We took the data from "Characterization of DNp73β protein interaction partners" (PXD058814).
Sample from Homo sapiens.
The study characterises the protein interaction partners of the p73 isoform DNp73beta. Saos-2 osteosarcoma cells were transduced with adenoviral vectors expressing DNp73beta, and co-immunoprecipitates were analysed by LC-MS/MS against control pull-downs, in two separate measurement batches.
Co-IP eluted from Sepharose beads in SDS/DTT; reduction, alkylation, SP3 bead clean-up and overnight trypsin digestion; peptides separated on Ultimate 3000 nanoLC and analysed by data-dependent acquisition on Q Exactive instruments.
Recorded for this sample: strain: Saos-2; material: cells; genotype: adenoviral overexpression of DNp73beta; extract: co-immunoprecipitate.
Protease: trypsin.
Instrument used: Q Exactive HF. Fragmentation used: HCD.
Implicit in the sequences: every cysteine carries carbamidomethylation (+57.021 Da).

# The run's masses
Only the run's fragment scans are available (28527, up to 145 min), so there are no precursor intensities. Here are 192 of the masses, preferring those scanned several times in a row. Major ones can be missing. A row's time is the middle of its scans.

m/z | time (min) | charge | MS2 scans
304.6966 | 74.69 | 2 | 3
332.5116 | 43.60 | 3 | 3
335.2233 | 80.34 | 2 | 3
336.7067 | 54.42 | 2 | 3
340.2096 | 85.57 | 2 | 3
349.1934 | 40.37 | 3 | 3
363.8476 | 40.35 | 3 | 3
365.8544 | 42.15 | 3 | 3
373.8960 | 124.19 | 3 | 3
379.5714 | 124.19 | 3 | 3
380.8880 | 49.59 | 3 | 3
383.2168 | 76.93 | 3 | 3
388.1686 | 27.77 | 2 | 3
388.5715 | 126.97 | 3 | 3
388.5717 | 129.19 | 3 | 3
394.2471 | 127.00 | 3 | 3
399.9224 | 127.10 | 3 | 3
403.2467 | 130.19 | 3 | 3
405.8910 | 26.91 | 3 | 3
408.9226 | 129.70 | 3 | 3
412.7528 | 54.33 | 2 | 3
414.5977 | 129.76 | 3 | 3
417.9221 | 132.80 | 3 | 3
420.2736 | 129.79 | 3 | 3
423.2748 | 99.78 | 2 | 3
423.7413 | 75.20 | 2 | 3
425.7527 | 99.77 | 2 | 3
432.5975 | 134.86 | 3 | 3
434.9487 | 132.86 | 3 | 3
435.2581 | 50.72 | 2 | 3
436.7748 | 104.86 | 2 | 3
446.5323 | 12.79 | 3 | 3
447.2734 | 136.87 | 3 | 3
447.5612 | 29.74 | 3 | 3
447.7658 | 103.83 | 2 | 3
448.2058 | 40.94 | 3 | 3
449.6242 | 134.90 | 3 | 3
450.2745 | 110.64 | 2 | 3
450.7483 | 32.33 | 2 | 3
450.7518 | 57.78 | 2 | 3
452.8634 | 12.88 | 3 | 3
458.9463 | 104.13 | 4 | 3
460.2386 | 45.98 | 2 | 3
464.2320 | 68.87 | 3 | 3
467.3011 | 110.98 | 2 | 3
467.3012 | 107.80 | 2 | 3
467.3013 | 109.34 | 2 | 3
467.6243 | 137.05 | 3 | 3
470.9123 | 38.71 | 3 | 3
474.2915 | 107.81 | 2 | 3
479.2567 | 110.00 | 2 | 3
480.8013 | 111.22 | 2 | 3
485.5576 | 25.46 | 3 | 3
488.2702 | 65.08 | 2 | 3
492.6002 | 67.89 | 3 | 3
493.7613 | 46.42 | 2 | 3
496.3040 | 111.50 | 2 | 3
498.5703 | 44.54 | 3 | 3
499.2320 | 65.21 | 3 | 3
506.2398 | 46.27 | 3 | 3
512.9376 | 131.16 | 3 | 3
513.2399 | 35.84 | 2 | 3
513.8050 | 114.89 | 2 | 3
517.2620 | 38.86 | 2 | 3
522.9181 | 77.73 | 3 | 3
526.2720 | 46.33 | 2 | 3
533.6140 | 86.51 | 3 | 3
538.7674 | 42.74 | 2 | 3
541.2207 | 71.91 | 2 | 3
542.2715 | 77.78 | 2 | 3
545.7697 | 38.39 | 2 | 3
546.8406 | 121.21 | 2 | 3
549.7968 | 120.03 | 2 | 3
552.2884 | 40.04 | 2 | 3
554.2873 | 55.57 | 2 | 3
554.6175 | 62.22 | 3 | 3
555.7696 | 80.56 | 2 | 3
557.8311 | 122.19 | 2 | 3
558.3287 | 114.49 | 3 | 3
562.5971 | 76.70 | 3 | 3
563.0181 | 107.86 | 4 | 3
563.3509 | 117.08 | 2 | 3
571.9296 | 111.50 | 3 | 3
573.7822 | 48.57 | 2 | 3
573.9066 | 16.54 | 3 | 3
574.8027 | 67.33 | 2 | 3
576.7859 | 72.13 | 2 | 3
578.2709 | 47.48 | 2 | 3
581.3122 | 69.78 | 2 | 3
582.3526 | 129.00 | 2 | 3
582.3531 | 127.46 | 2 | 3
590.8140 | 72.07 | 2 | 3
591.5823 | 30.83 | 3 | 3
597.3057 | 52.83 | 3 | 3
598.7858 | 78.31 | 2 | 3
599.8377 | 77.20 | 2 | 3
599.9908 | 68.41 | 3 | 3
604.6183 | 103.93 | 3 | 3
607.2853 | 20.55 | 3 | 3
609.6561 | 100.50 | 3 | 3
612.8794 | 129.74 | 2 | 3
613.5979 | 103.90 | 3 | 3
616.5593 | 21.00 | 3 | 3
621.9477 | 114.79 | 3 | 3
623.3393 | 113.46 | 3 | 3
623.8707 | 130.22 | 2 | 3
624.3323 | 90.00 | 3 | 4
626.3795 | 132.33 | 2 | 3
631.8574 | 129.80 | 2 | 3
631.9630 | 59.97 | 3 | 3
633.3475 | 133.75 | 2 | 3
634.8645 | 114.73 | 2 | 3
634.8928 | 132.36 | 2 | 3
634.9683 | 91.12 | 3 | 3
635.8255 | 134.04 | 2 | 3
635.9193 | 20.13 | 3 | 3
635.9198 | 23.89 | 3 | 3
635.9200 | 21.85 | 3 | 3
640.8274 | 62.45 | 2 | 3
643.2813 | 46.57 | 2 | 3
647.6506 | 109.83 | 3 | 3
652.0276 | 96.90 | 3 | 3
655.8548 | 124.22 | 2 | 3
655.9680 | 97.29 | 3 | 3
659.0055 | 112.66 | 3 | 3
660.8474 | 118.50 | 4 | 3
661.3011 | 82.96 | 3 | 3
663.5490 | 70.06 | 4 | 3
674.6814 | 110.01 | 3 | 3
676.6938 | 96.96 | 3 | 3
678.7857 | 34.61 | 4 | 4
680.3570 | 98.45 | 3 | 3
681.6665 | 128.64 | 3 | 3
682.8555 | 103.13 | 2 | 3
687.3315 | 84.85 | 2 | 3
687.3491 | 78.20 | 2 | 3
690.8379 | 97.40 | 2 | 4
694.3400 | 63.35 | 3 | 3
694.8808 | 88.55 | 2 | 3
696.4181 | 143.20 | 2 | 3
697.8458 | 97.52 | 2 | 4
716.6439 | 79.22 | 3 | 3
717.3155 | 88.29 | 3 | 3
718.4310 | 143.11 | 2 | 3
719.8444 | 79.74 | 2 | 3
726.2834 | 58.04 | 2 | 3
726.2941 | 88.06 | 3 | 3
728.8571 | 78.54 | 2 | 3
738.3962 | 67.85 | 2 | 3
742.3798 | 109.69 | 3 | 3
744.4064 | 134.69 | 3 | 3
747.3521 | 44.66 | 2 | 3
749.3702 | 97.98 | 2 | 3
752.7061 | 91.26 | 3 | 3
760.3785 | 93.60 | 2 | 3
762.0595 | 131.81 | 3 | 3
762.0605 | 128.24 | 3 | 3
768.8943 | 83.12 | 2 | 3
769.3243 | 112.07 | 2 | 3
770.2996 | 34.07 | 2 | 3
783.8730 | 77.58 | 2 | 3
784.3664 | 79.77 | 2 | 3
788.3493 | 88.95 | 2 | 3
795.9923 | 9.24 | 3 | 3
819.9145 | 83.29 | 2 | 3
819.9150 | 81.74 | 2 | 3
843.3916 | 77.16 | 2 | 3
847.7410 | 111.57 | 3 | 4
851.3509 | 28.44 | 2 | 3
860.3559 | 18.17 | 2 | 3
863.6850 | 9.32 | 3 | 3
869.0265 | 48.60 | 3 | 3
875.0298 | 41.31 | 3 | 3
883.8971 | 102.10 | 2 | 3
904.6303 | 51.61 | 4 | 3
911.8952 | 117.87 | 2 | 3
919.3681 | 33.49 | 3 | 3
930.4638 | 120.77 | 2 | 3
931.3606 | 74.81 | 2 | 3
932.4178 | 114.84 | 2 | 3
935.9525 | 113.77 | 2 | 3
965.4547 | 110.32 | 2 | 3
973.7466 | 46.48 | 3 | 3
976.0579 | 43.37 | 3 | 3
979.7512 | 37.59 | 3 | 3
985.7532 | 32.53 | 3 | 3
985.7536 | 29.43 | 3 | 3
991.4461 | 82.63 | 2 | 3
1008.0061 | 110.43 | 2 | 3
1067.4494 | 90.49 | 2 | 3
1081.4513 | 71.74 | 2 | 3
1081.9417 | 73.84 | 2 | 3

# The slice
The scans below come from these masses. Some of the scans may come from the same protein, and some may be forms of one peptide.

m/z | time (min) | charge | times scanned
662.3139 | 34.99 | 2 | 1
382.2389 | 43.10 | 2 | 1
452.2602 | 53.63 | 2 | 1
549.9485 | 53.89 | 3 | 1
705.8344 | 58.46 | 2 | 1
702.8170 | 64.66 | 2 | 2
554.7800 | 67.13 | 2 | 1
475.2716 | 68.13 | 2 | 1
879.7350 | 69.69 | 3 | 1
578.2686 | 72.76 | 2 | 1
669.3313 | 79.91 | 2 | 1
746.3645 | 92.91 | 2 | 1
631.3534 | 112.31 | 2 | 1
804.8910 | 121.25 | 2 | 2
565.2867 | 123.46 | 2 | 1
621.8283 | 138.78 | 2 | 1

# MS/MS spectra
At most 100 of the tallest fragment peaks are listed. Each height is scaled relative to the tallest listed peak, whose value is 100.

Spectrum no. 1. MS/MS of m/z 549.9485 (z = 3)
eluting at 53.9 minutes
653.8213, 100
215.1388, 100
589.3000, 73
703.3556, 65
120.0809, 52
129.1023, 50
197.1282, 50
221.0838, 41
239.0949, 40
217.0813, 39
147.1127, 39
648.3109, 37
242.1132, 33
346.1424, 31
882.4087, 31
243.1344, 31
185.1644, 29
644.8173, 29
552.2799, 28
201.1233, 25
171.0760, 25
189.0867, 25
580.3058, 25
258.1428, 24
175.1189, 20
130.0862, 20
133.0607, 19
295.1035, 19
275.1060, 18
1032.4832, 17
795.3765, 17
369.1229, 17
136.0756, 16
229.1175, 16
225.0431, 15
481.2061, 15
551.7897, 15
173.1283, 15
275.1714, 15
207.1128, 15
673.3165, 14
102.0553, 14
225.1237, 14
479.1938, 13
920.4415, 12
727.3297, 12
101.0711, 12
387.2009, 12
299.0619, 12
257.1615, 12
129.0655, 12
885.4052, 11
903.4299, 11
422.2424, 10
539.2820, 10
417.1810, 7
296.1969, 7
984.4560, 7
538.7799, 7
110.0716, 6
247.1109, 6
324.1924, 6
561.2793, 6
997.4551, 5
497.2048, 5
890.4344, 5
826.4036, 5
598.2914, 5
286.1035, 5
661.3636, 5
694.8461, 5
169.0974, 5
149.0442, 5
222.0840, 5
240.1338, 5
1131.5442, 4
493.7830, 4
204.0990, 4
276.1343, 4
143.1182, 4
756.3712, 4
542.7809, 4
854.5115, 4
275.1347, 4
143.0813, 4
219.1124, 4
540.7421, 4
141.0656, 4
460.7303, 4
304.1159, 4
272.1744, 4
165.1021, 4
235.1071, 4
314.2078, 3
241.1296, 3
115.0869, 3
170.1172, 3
Ions assigned: y1 +K 147.1127 | y2 +Q 275.1714 | y3 +F 422.2424 | y5 +GT 580.3058 | y9 920.4415 | y9^2 460.7303 | y10^2 +R 538.7799 | y11^2 +T 589.3000 | y12^2 +E 653.8213 | y13^2 +V 703.3556 | b2 +EL 243.1344 | y1-H2O 129.1023 | y1-NH3 130.0862 | y2-H2O 257.1615 | y2-NH3 258.1428 | y9-NH3 903.4299 | y12-H2O^2 644.8173 | y13-NH3^2 694.8461 | b2-H2O 225.1237 | b3-H2O 324.1924 | a1 102.0553 | a2 215.1388 | a3 314.2078 | ETR internal 387.2009 | imm(Q) 101.0711 | imm(F) 120.0809
Potential peptides:
* ELVETRPAGDGTFQK 99%
From: HLA class I histocompatibility antigen, A alpha chain (HLA-A, P04439) (or a close relative)

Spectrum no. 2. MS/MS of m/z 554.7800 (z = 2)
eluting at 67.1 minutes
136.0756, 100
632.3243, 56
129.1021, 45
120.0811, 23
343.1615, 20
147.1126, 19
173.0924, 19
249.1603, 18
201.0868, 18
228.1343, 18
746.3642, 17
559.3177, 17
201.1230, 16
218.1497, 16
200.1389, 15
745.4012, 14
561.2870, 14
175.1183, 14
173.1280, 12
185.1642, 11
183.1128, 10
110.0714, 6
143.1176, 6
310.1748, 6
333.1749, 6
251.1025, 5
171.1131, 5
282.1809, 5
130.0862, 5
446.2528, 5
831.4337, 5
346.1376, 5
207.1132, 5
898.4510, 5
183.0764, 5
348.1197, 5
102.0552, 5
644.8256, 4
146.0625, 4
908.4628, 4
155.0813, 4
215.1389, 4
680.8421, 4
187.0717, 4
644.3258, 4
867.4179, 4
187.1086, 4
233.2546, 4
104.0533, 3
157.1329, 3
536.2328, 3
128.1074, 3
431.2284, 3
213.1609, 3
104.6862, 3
Ions assigned: y1 +K 147.1126 | y2 +A 218.1497 | y3 +D 333.1749 | y5 +DL 561.2870 | y6 +A 632.3243 | y7 +I 745.4012 | y8 +Y 908.4628 | b2 +EA 201.0868 | y1-H2O 129.1021 | y1-NH3 130.0862 | y2-H2O 200.1389 | y2-NH3 201.1230 | b2-H2O 183.0764 | b3-H2O 346.1376 | a1 102.0552 | a2 173.0924 | AD internal 187.0717 | imm(Y) 136.0756
Potential peptides:
* EAYIADLDAK 99%
From: ATP-citrate synthase (ACLY, P53396)

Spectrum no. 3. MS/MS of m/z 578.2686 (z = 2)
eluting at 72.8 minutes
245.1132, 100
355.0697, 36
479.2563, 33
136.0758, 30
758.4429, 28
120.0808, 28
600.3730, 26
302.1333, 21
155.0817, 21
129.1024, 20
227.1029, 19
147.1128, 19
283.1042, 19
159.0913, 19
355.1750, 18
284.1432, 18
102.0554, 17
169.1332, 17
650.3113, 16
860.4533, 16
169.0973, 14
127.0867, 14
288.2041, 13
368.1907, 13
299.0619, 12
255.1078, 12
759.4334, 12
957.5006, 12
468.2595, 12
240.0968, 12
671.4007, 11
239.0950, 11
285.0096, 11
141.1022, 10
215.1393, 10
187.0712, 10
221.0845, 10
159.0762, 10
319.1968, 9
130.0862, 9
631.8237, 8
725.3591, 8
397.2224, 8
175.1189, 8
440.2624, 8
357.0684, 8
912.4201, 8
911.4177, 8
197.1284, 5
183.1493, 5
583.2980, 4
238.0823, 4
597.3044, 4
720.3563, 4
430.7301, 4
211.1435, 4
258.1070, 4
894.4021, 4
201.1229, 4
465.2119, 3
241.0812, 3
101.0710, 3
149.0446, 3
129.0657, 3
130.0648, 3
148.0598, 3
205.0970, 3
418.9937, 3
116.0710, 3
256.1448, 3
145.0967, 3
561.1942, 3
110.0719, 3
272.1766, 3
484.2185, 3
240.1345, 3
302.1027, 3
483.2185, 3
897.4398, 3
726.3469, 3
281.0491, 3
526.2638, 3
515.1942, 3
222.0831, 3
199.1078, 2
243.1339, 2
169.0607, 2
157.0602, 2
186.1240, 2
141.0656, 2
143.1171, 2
Ions assigned: y1 +E 148.0598 | y2 +P 245.1132 | y3 +G 302.1333 | b2 +AP 169.0973 | b3 +W 355.1750 | b4 +I 468.2595 | b5 +E 597.3044 | b6 +Q 725.3591 | b8 +EG 911.4177 | y2-H2O 227.1029 | b8-NH3 894.4021 | a2 141.1022 | a4 440.2624 | PWI internal 397.2224 | PWIE internal 526.2638 | imm(Q) 101.0710 | imm(E) 102.0554 | imm(W) 159.0913 | b8 M+1 912.4201
Potential peptides:
* APWIEQEGPE 99%
From: HLA class I histocompatibility antigen, A alpha chain (HLA-A, P04439) (or a close relative)

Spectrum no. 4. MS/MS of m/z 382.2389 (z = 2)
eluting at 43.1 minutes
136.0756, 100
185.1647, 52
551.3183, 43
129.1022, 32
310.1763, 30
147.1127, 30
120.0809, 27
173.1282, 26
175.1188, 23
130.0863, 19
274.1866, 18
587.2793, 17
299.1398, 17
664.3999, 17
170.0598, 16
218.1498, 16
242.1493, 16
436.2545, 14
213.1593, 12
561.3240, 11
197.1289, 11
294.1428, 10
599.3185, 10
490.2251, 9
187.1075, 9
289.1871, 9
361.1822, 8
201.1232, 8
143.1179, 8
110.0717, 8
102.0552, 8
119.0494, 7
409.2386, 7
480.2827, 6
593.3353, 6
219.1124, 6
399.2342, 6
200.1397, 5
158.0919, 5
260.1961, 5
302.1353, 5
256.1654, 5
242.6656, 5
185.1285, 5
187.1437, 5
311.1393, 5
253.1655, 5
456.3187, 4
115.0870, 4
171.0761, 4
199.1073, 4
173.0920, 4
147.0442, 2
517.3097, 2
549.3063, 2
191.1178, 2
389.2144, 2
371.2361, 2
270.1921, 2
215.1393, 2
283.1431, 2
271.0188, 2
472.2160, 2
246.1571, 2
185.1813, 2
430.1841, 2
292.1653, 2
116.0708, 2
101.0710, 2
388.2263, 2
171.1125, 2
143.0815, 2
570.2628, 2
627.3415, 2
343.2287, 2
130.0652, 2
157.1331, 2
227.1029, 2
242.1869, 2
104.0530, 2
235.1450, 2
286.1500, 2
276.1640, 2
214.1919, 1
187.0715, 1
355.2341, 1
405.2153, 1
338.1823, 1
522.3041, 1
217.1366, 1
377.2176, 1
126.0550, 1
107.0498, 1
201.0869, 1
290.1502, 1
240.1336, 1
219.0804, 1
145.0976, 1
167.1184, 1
Ions assigned: y1 +K 147.1127 | y2 +Y 310.1763 | y4 +AV 480.2827 | y5 +A 551.3183 | y5^2 276.1640 | y6 +L 664.3999 | b2 +VL 213.1593 | b4 +AA 355.2341 | y1-H2O 129.1022 | y1-NH3 130.0863 | y2-H2O 292.1653 | a2 185.1647 | AAV internal 242.1493 | LAA internal 256.1654 | AAVY internal 405.2153 | imm(Y) 136.0756
Potential peptides:
* VLAAVYK 90%
From: Fructose-bisphosphate aldolase A (ALDOA, P04075) (or a close relative)

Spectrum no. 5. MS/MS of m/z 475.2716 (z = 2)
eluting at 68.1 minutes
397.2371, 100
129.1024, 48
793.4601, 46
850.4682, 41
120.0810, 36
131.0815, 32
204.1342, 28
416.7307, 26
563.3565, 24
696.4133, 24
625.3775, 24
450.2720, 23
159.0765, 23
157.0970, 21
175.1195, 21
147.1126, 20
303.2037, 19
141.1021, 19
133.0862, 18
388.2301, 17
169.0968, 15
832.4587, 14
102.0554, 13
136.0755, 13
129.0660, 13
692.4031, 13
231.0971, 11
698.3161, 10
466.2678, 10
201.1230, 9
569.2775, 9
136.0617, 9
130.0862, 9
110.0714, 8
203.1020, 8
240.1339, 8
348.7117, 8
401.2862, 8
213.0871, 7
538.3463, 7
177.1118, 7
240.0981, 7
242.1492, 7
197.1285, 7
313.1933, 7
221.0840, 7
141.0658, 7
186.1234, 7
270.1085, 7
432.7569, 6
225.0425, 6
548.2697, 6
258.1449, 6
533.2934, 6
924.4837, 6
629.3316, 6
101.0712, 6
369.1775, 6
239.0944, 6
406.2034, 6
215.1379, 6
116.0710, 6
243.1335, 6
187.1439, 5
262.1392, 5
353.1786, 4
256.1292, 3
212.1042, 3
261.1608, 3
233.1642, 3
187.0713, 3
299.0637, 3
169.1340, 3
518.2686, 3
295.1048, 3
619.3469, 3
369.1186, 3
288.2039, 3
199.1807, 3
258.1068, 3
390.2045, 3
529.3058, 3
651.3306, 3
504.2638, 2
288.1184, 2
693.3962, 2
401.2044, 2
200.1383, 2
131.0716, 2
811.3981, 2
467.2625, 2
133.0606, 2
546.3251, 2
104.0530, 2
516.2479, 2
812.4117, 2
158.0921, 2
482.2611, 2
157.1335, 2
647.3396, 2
Ions assigned: y1 +K 147.1126 | y2 +G 204.1342 | y3 +V 303.2037 | y4 +F 450.2720 | y5 +I 563.3565 | y6 +E 692.4031 | y8 +GT 850.4682 | b2 +VG 157.0970 | b3 +T 258.1449 | b6 +EIF 647.3396 | y1-NH3 130.0862 | y2-H2O 186.1234 | y5-NH3 546.3251 | y8-H2O 832.4587 | y8-H2O^2 416.7307 | b3-H2O 240.1339 | b4-H2O 369.1775 | b5-H2O 482.2611 | b6-H2O 629.3316 | a2 129.1024 | a6 619.3469 | precursor-H2O^2 466.2678 | GTE-H2O internal 270.1085 | GTE internal 288.1184 | EIF internal 390.2045 | GTEI internal 401.2044 | imm(E) 102.0554 | imm(F) 120.0810
Potential peptides:
* VGTEIFVGK 99%
From: Heterogeneous nuclear ribonucleoprotein Q (SYNCRIP, O60506)

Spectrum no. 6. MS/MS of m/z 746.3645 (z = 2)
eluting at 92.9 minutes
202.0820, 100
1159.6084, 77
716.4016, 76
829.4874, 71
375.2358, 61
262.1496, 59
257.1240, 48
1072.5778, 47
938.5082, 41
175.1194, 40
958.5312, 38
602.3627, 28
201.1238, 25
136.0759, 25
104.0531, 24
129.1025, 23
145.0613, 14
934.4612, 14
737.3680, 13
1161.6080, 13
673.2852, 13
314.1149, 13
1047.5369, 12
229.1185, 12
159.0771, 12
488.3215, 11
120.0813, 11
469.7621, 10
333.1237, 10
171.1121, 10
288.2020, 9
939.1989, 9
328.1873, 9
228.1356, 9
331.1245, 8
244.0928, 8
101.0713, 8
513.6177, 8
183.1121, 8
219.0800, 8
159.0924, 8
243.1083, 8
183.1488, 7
Ions assigned: y1 +R 175.1194 | y2 +S 262.1496 | y3 +I 375.2358 | y4 +I 488.3215 | y5 +N 602.3627 | y6 +N 716.4016 | y7 +L 829.4874 | y8 +E 958.5312 | y9 +N 1072.5778 | y10 +S 1159.6084 | b2 +SG 145.0613 | b3 +G 202.0820 | b4 +M 333.1237 | precursor-H2O^2 737.3680 | IS-H2O internal 183.1121 | IS internal 201.1238 | MS internal 219.0800 | LN internal 228.1356 | NE internal 244.0928 | SNE internal 331.1245 | imm(M) 104.0531
Potential peptides:
* SGGMSNELNNIISR 99%
From: ATP-citrate synthase (ACLY, P53396)

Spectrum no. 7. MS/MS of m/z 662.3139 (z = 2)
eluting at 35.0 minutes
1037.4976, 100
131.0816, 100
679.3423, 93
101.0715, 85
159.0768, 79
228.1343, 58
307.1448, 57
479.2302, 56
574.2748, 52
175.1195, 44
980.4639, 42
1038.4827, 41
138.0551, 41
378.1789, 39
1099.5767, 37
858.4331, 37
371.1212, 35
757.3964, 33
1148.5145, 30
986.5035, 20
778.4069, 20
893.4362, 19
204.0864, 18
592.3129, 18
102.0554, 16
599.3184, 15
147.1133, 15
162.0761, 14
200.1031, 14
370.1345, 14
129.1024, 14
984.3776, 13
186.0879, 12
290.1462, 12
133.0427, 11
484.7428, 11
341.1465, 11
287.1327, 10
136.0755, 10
Ions assigned: y1 +K 147.1133 | y2 +C 307.1448 | y3 +A 378.1789 | y4 +T 479.2302 | y5 +L 592.3129 | y6 +S 679.3423 | y7 +V 778.4069 | y8 +D 893.4362 | y9 +S 980.4639 | y10 +G 1037.4976 | b2 +SA 159.0768 | b3 +Q 287.1327 | y1-H2O 129.1024 | y11-NH3 1148.5145 | y11-H2O^2 574.2748 | a2 131.0816 | QG internal 186.0879 | AQ internal 200.1031 | imm(Q) 101.0715 | imm(C(cam)) 133.0427
Potential peptides:
* SAQGSDVSLTACK 99%
From: HLA class I histocompatibility antigen, A alpha chain (HLA-A, P04439)

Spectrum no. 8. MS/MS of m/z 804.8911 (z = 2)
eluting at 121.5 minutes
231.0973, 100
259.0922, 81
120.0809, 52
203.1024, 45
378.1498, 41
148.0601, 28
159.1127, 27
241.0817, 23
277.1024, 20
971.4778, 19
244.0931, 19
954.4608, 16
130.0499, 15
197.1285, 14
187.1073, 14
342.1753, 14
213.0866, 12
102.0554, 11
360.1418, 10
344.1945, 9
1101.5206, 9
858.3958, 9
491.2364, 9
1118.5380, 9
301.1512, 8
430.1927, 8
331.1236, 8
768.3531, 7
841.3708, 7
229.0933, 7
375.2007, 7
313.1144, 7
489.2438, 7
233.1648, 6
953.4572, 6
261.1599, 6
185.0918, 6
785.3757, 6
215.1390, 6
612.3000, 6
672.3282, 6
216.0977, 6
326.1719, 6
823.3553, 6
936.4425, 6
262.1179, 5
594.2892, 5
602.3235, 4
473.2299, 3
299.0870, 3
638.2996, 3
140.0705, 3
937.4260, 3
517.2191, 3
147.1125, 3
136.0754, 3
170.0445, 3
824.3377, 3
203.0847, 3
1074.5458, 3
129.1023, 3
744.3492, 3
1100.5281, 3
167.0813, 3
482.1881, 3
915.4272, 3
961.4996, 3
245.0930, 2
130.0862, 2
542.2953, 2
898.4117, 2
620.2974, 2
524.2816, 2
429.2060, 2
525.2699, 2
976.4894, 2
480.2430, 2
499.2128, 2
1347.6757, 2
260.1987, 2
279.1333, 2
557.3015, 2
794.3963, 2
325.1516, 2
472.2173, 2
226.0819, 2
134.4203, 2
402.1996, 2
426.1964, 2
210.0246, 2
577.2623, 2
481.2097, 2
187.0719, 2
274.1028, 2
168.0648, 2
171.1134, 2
Ions assigned: y1 +E 148.0601 | y2 +E 277.1024 | y3 +T 378.1498 | y4 +I 491.2364 | y5 +F 638.2996 | b2 +SV 187.1073 | b3 +N 301.1512 | b4 +E 430.1927 | b5 +S 517.2191 | b7 +LN 744.3492 | b8 +N 858.3958 | b9 +L 971.4778 | b10 +F 1118.5380 | y1-H2O 130.0499 | y2-H2O 259.0922 | y3-H2O 360.1418 | y4-H2O 473.2299 | y5-H2O 620.2974 | y9-H2O 1074.5458 | b5-H2O 499.2128 | b6-H2O 612.3000 | b8-NH3 841.3708 | b9-H2O 953.4572 | b9-NH3 954.4608 | b10-H2O 1100.5281 | b10-NH3 1101.5206 | a2 159.1127 | a4 402.1996 | IT-H2O internal 197.1285 | TE-CO internal 203.1024 | TE-H2O internal 213.0866 | IT internal 215.1390 | NE-CO internal 216.0977 | NE-H2O internal 226.0819 | NN internal 229.0933 | TE internal 231.0973 | LF-CO internal 233.1648 | NE internal 244.0931 | LF internal 261.1599 | NES-H2O internal 313.1144 | NES internal 331.1236 | LNN internal 342.1753 | NLF internal 375.2007 | SLNN internal 429.2060 | NNLF internal 489.2438 | imm(E) 102.0554 | imm(F) 120.0809
Potential peptides:
* SVNESLNNLFITEE 99%
From: Clathrin heavy chain 1 (CLTC, Q00610)

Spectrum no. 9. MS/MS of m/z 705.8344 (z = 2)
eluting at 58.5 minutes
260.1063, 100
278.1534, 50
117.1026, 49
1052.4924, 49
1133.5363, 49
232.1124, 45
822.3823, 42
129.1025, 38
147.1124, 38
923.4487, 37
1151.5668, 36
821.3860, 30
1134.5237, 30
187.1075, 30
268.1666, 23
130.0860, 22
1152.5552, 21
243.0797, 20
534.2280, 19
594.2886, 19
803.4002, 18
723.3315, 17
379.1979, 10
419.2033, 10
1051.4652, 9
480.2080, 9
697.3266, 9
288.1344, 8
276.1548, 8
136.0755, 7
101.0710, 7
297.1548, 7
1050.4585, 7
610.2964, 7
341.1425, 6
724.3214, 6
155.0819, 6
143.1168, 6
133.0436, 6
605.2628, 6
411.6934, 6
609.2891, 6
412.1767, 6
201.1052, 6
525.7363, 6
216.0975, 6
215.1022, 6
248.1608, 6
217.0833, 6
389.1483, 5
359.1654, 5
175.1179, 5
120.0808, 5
Ions assigned: y1 +K 147.1124 | y2 +T 248.1608 | y3 +M 379.1979 | y6 +SGA 594.2886 | y7 +E 723.3315 | y9 +TV 923.4487 | y10 +E 1052.4924 | y11 +V 1151.5668 | b2 +VC 260.1063 | y1-H2O 129.1025 | y1-NH3 130.0860 | y11-H2O 1133.5363 | y11-NH3 1134.5237 | a2 232.1124 | precursor-NH3^2 697.3266 | SGA internal 216.0975 | ES internal 217.0833 | CVE internal 389.1483 | imm(C(cam)) 133.0436
Potential peptides:
* VCVETVESGAMTK 98%
From: Isocitrate dehydrogenase [NADP], mitochondrial (IDH2, P48735)

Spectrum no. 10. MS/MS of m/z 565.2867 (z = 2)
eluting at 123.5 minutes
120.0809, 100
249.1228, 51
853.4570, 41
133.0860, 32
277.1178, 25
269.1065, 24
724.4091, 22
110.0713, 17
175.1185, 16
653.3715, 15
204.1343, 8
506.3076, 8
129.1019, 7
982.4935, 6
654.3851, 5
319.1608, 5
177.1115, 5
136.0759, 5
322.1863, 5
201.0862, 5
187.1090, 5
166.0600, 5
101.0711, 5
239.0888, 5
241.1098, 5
Ions assigned: y1 +R 175.1185 | y2 +F 322.1863 | y4 +AI 506.3076 | y5 +F 653.3715 | y6 +A 724.4091 | y7 +E 853.4570 | y8 +E 982.4935 | b2 +FE 277.1178 | a2 249.1228 | EA internal 201.0862 | imm(F) 120.0809
Potential peptides:
* FEEAFAIFR 99%
From: Clathrin heavy chain 1 (CLTC, Q00610)

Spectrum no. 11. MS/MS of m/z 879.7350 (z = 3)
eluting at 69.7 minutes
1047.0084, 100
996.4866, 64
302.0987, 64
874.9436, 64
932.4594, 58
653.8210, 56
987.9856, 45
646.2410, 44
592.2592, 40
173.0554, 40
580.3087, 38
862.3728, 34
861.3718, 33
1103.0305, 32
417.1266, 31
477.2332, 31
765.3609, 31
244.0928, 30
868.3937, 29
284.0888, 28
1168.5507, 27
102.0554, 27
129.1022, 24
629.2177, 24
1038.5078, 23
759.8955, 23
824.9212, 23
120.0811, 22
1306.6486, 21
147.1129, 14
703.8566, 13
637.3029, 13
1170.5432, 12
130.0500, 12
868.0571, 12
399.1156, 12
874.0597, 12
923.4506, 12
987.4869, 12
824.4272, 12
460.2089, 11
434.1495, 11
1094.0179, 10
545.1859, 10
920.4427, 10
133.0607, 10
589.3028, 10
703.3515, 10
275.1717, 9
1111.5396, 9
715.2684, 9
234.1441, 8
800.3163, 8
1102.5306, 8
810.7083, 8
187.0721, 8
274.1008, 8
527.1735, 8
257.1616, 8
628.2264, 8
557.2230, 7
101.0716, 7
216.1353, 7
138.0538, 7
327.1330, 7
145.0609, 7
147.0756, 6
Against scan 1, the neutral mass is about 989.36 Da heavier. Recurring here: that scan's y1, y2, y5, y9, y11^2, y12^2 and y13^2.
Ions assigned: y1 +K 147.1129 | y2 +Q 275.1717 | y5 +GTF 580.3087 | y9 920.4427 | y11^2 +TR 589.3028 | y12 +E 1306.6486 | y12^2 653.8210 | y13^2 +V 703.3515 | y14^2 +L 759.8955 | y15^2 +E 824.4272 | y16^2 +T 874.9436 | y17^2 +D 932.4594 | y18^2 +Q 996.4866 | y19^2 +T 1047.0084 | y21^2 +DQ 1168.5507 | b2 +DG 173.0554 | b3 +E 302.0987 | b4 +D 417.1266 | b5 +Q 545.1859 | b6 +T 646.2410 | y1-H2O 129.1022 | y2-H2O 257.1616 | y17-H2O^2 923.4506 | y18-H2O^2 987.4869 | y18-NH3^2 987.9856 | y19-NH3^2 1038.5078 | y20-NH3^2 1102.5306 | b3-H2O 284.0888 | b4-H2O 399.1156 | b5-H2O 527.1735 | b6-H2O 628.2264 | a2 145.0609 | a3 274.1008 | precursor-NH3^3 874.0597 | GE internal 187.0721 | DQ internal 244.0928 | imm(Q) 101.0716 | imm(E) 102.0554 | imm(F) 120.0811 | y13^2 M+1 703.8566
Potential peptides:
* DGEDQTQDTELVETRPAGDGTFQK 99%
From: HLA class I histocompatibility antigen, A alpha chain (HLA-A, P04439) (or a close relative)

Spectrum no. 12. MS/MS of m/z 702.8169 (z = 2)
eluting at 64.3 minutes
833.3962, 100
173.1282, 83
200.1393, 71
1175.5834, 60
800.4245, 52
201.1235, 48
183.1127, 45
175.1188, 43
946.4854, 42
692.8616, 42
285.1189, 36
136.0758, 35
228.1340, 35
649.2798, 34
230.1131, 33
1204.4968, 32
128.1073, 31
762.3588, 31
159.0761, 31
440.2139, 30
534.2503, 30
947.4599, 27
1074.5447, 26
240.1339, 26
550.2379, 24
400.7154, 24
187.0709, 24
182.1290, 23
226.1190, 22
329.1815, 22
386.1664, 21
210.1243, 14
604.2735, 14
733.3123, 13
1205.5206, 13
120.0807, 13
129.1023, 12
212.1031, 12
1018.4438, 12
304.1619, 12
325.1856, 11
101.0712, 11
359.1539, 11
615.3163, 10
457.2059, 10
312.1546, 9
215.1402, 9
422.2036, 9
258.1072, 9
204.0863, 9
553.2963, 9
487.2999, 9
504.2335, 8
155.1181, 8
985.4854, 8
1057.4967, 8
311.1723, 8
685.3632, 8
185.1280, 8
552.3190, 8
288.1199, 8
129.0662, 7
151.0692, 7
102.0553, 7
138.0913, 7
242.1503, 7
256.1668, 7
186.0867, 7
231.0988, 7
Ions assigned: nothing assigned
Potential peptides: unknown

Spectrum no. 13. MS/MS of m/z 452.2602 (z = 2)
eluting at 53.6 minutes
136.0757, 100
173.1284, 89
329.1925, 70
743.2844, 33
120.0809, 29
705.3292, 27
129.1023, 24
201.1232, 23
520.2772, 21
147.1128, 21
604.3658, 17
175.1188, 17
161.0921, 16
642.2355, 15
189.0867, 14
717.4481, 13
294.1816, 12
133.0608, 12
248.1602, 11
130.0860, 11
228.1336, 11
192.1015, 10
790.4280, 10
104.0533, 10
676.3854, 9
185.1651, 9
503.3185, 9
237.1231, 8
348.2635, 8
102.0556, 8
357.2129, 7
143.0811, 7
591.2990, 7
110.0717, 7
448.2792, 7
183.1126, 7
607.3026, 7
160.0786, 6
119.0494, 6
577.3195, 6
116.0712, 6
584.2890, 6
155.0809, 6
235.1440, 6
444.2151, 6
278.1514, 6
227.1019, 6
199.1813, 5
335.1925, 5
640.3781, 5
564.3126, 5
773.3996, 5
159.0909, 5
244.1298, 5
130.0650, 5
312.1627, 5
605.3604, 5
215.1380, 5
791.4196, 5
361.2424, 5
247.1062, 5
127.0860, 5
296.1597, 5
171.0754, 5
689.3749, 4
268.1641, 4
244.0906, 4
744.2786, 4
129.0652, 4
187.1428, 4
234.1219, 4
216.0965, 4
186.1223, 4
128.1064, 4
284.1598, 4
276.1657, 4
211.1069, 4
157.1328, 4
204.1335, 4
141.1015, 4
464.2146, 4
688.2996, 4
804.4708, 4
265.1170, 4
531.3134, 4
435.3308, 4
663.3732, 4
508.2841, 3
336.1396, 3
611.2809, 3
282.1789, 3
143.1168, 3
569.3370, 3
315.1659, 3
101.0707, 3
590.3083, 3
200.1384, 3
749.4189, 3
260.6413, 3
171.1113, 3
Ions assigned: y1 +K 147.1128 | y2 +T 248.1602 | y3 +S 335.1925 | y4 +L 448.2792 | y5 +E 577.3195 | y6 +V 676.3854 | y7 +N 790.4280 | b2 +IN 228.1336 | b5 +VEL 569.3370 | y1-H2O 129.1023 | y1-NH3 130.0860 | y7-NH3 773.3996 | b2-NH3 211.1069 | a2 200.1384 | imm(E) 102.0556
Potential peptides:
* INVELSTK 90%
From: RNA-binding protein 14 (RBM14, Q96PK6)

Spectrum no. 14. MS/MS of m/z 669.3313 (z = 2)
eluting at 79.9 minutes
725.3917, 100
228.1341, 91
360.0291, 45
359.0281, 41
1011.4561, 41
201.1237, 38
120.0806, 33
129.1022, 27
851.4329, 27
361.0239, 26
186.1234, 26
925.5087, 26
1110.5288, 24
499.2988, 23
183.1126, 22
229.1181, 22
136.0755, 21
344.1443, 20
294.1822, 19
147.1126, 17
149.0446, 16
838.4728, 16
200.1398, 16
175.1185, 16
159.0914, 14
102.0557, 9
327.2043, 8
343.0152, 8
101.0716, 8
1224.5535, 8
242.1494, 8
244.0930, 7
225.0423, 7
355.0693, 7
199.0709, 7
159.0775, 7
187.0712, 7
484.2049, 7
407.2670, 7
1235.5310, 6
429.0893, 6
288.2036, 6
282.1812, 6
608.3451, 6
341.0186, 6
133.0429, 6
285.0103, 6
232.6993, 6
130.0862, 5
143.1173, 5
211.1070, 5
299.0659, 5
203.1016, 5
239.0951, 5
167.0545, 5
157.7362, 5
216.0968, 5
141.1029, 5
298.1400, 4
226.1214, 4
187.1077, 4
Ions assigned: y1 +K 147.1126 | y2 +F 294.1822 | y3 +L 407.2670 | y5 +NS 608.3451 | y7 +NE 851.4329 | y8 +C 1011.4561 | y9 +V 1110.5288 | y10 +N 1224.5535 | b2 +IN 228.1341 | b3 +V 327.2043 | y1-H2O 129.1022 | y1-NH3 130.0862 | b2-NH3 211.1070 | a2 200.1398 | imm(E) 102.0557 | imm(F) 120.0806 | imm(C(cam)) 133.0429
Potential peptides:
* INVCNENSLFK 99%
From: Clathrin heavy chain 1 (CLTC, Q00610)

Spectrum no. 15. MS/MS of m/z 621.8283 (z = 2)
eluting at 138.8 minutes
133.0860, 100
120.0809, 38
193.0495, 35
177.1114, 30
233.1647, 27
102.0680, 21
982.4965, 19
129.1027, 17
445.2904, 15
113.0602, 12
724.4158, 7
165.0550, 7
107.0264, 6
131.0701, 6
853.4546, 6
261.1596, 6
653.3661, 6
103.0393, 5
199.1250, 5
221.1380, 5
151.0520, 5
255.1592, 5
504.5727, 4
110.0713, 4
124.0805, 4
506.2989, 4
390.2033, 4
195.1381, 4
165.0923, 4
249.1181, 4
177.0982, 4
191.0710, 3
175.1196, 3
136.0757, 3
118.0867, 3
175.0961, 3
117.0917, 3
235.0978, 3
Against scan 10, the neutral mass is about 113.08 Da heavier. Recurring here: scan 10's y1, y4, y5, y6, y7 and y8. Shifted by that mass: scan 10's b2 to 390.2033 (b3 here).
Ions assigned: y1 +R 175.1196 | y4 +AIF 506.2989 | y5 +F 653.3661 | y6 +A 724.4158 | y7 +E 853.4546 | y8 +E 982.4965 | b2 +LF 261.1596 | b3 +E 390.2033 | a2 233.1647 | imm(F) 120.0809
Potential peptides:
* LFEEAFAIFR 99%
From: Clathrin heavy chain 1 (CLTC, Q00610)

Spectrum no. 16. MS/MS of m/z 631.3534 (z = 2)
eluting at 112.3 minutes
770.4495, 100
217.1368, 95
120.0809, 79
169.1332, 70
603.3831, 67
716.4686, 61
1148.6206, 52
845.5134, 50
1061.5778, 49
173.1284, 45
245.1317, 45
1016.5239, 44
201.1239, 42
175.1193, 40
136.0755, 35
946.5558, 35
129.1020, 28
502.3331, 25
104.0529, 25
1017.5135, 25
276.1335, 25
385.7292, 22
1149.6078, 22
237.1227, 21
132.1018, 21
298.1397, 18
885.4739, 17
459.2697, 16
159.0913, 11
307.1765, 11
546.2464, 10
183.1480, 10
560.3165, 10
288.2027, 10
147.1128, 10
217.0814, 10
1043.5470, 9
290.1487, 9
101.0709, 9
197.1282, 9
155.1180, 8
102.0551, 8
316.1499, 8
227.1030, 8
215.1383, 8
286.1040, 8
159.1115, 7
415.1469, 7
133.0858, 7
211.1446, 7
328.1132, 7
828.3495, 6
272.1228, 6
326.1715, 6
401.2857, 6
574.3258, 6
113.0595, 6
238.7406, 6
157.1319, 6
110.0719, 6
Ions assigned: y1 +R 175.1193 | y2 +L 288.2027 | y3 +L 401.2857 | y4 +T 502.3331 | y5 +T 603.3831 | y6 +L 716.4686 | y7 +E 845.5134 | y8 +T 946.5558 | y9 +D 1061.5778 | y10 +S 1148.6206 | b2 +LS 201.1239 | b3 +D 316.1499 | b5 +TE 546.2464 | b3-H2O 298.1397 | a2 173.1284 | imm(E) 102.0551
Potential peptides:
* LSDTELTTLLR 99%
From: Emerin (EMD, P50402)

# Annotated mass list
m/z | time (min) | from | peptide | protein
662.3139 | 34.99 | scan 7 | SAQGSDVSLTACK | HLA-A
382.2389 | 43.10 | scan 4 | VLAAVYK | ALDOA (or a close relative)
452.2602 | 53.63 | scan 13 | INVELSTK | RBM14
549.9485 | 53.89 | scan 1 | ELVETRPAGDGTFQK | HLA-A (or a close relative)
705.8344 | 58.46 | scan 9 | VCVETVESGAMTK | IDH2
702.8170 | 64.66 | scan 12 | unassigned | -
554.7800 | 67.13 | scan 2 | EAYIADLDAK | ACLY
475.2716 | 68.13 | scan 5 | VGTEIFVGK | SYNCRIP
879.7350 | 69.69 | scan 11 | DGEDQTQDTELVETRPAGDGTFQK | HLA-A (or a close relative)
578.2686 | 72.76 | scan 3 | APWIEQEGPE | HLA-A (or a close relative)
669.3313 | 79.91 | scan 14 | INVCNENSLFK | CLTC
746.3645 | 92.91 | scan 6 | SGGMSNELNNIISR | ACLY
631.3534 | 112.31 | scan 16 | LSDTELTTLLR | EMD
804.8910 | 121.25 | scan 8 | SVNESLNNLFITEE | CLTC
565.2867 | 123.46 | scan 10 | FEEAFAIFR | CLTC
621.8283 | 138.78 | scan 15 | LFEEAFAIFR | CLTC

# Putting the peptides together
- Scans 1, 3, 7 and 11: 4 peptides of HLA class I histocompatibility antigen, A alpha chain (HLA-A, P04439). These scans cover residues 73-82, 244-267 and 352-364 of its 365 residues. 3 of the peptides could also come from a close relative.
- Scans 2 and 6: 2 peptides of ATP-citrate synthase (ACLY, P53396). These scans cover residues 250-259 and 663-676 of its 1101 residues.
- Scans 8, 10, 14 and 15: 4 peptides of Clathrin heavy chain 1 (CLTC, Q00610). These scans cover residues 931-941, 1064-1073 and 1462-1475 of its 1675 residues.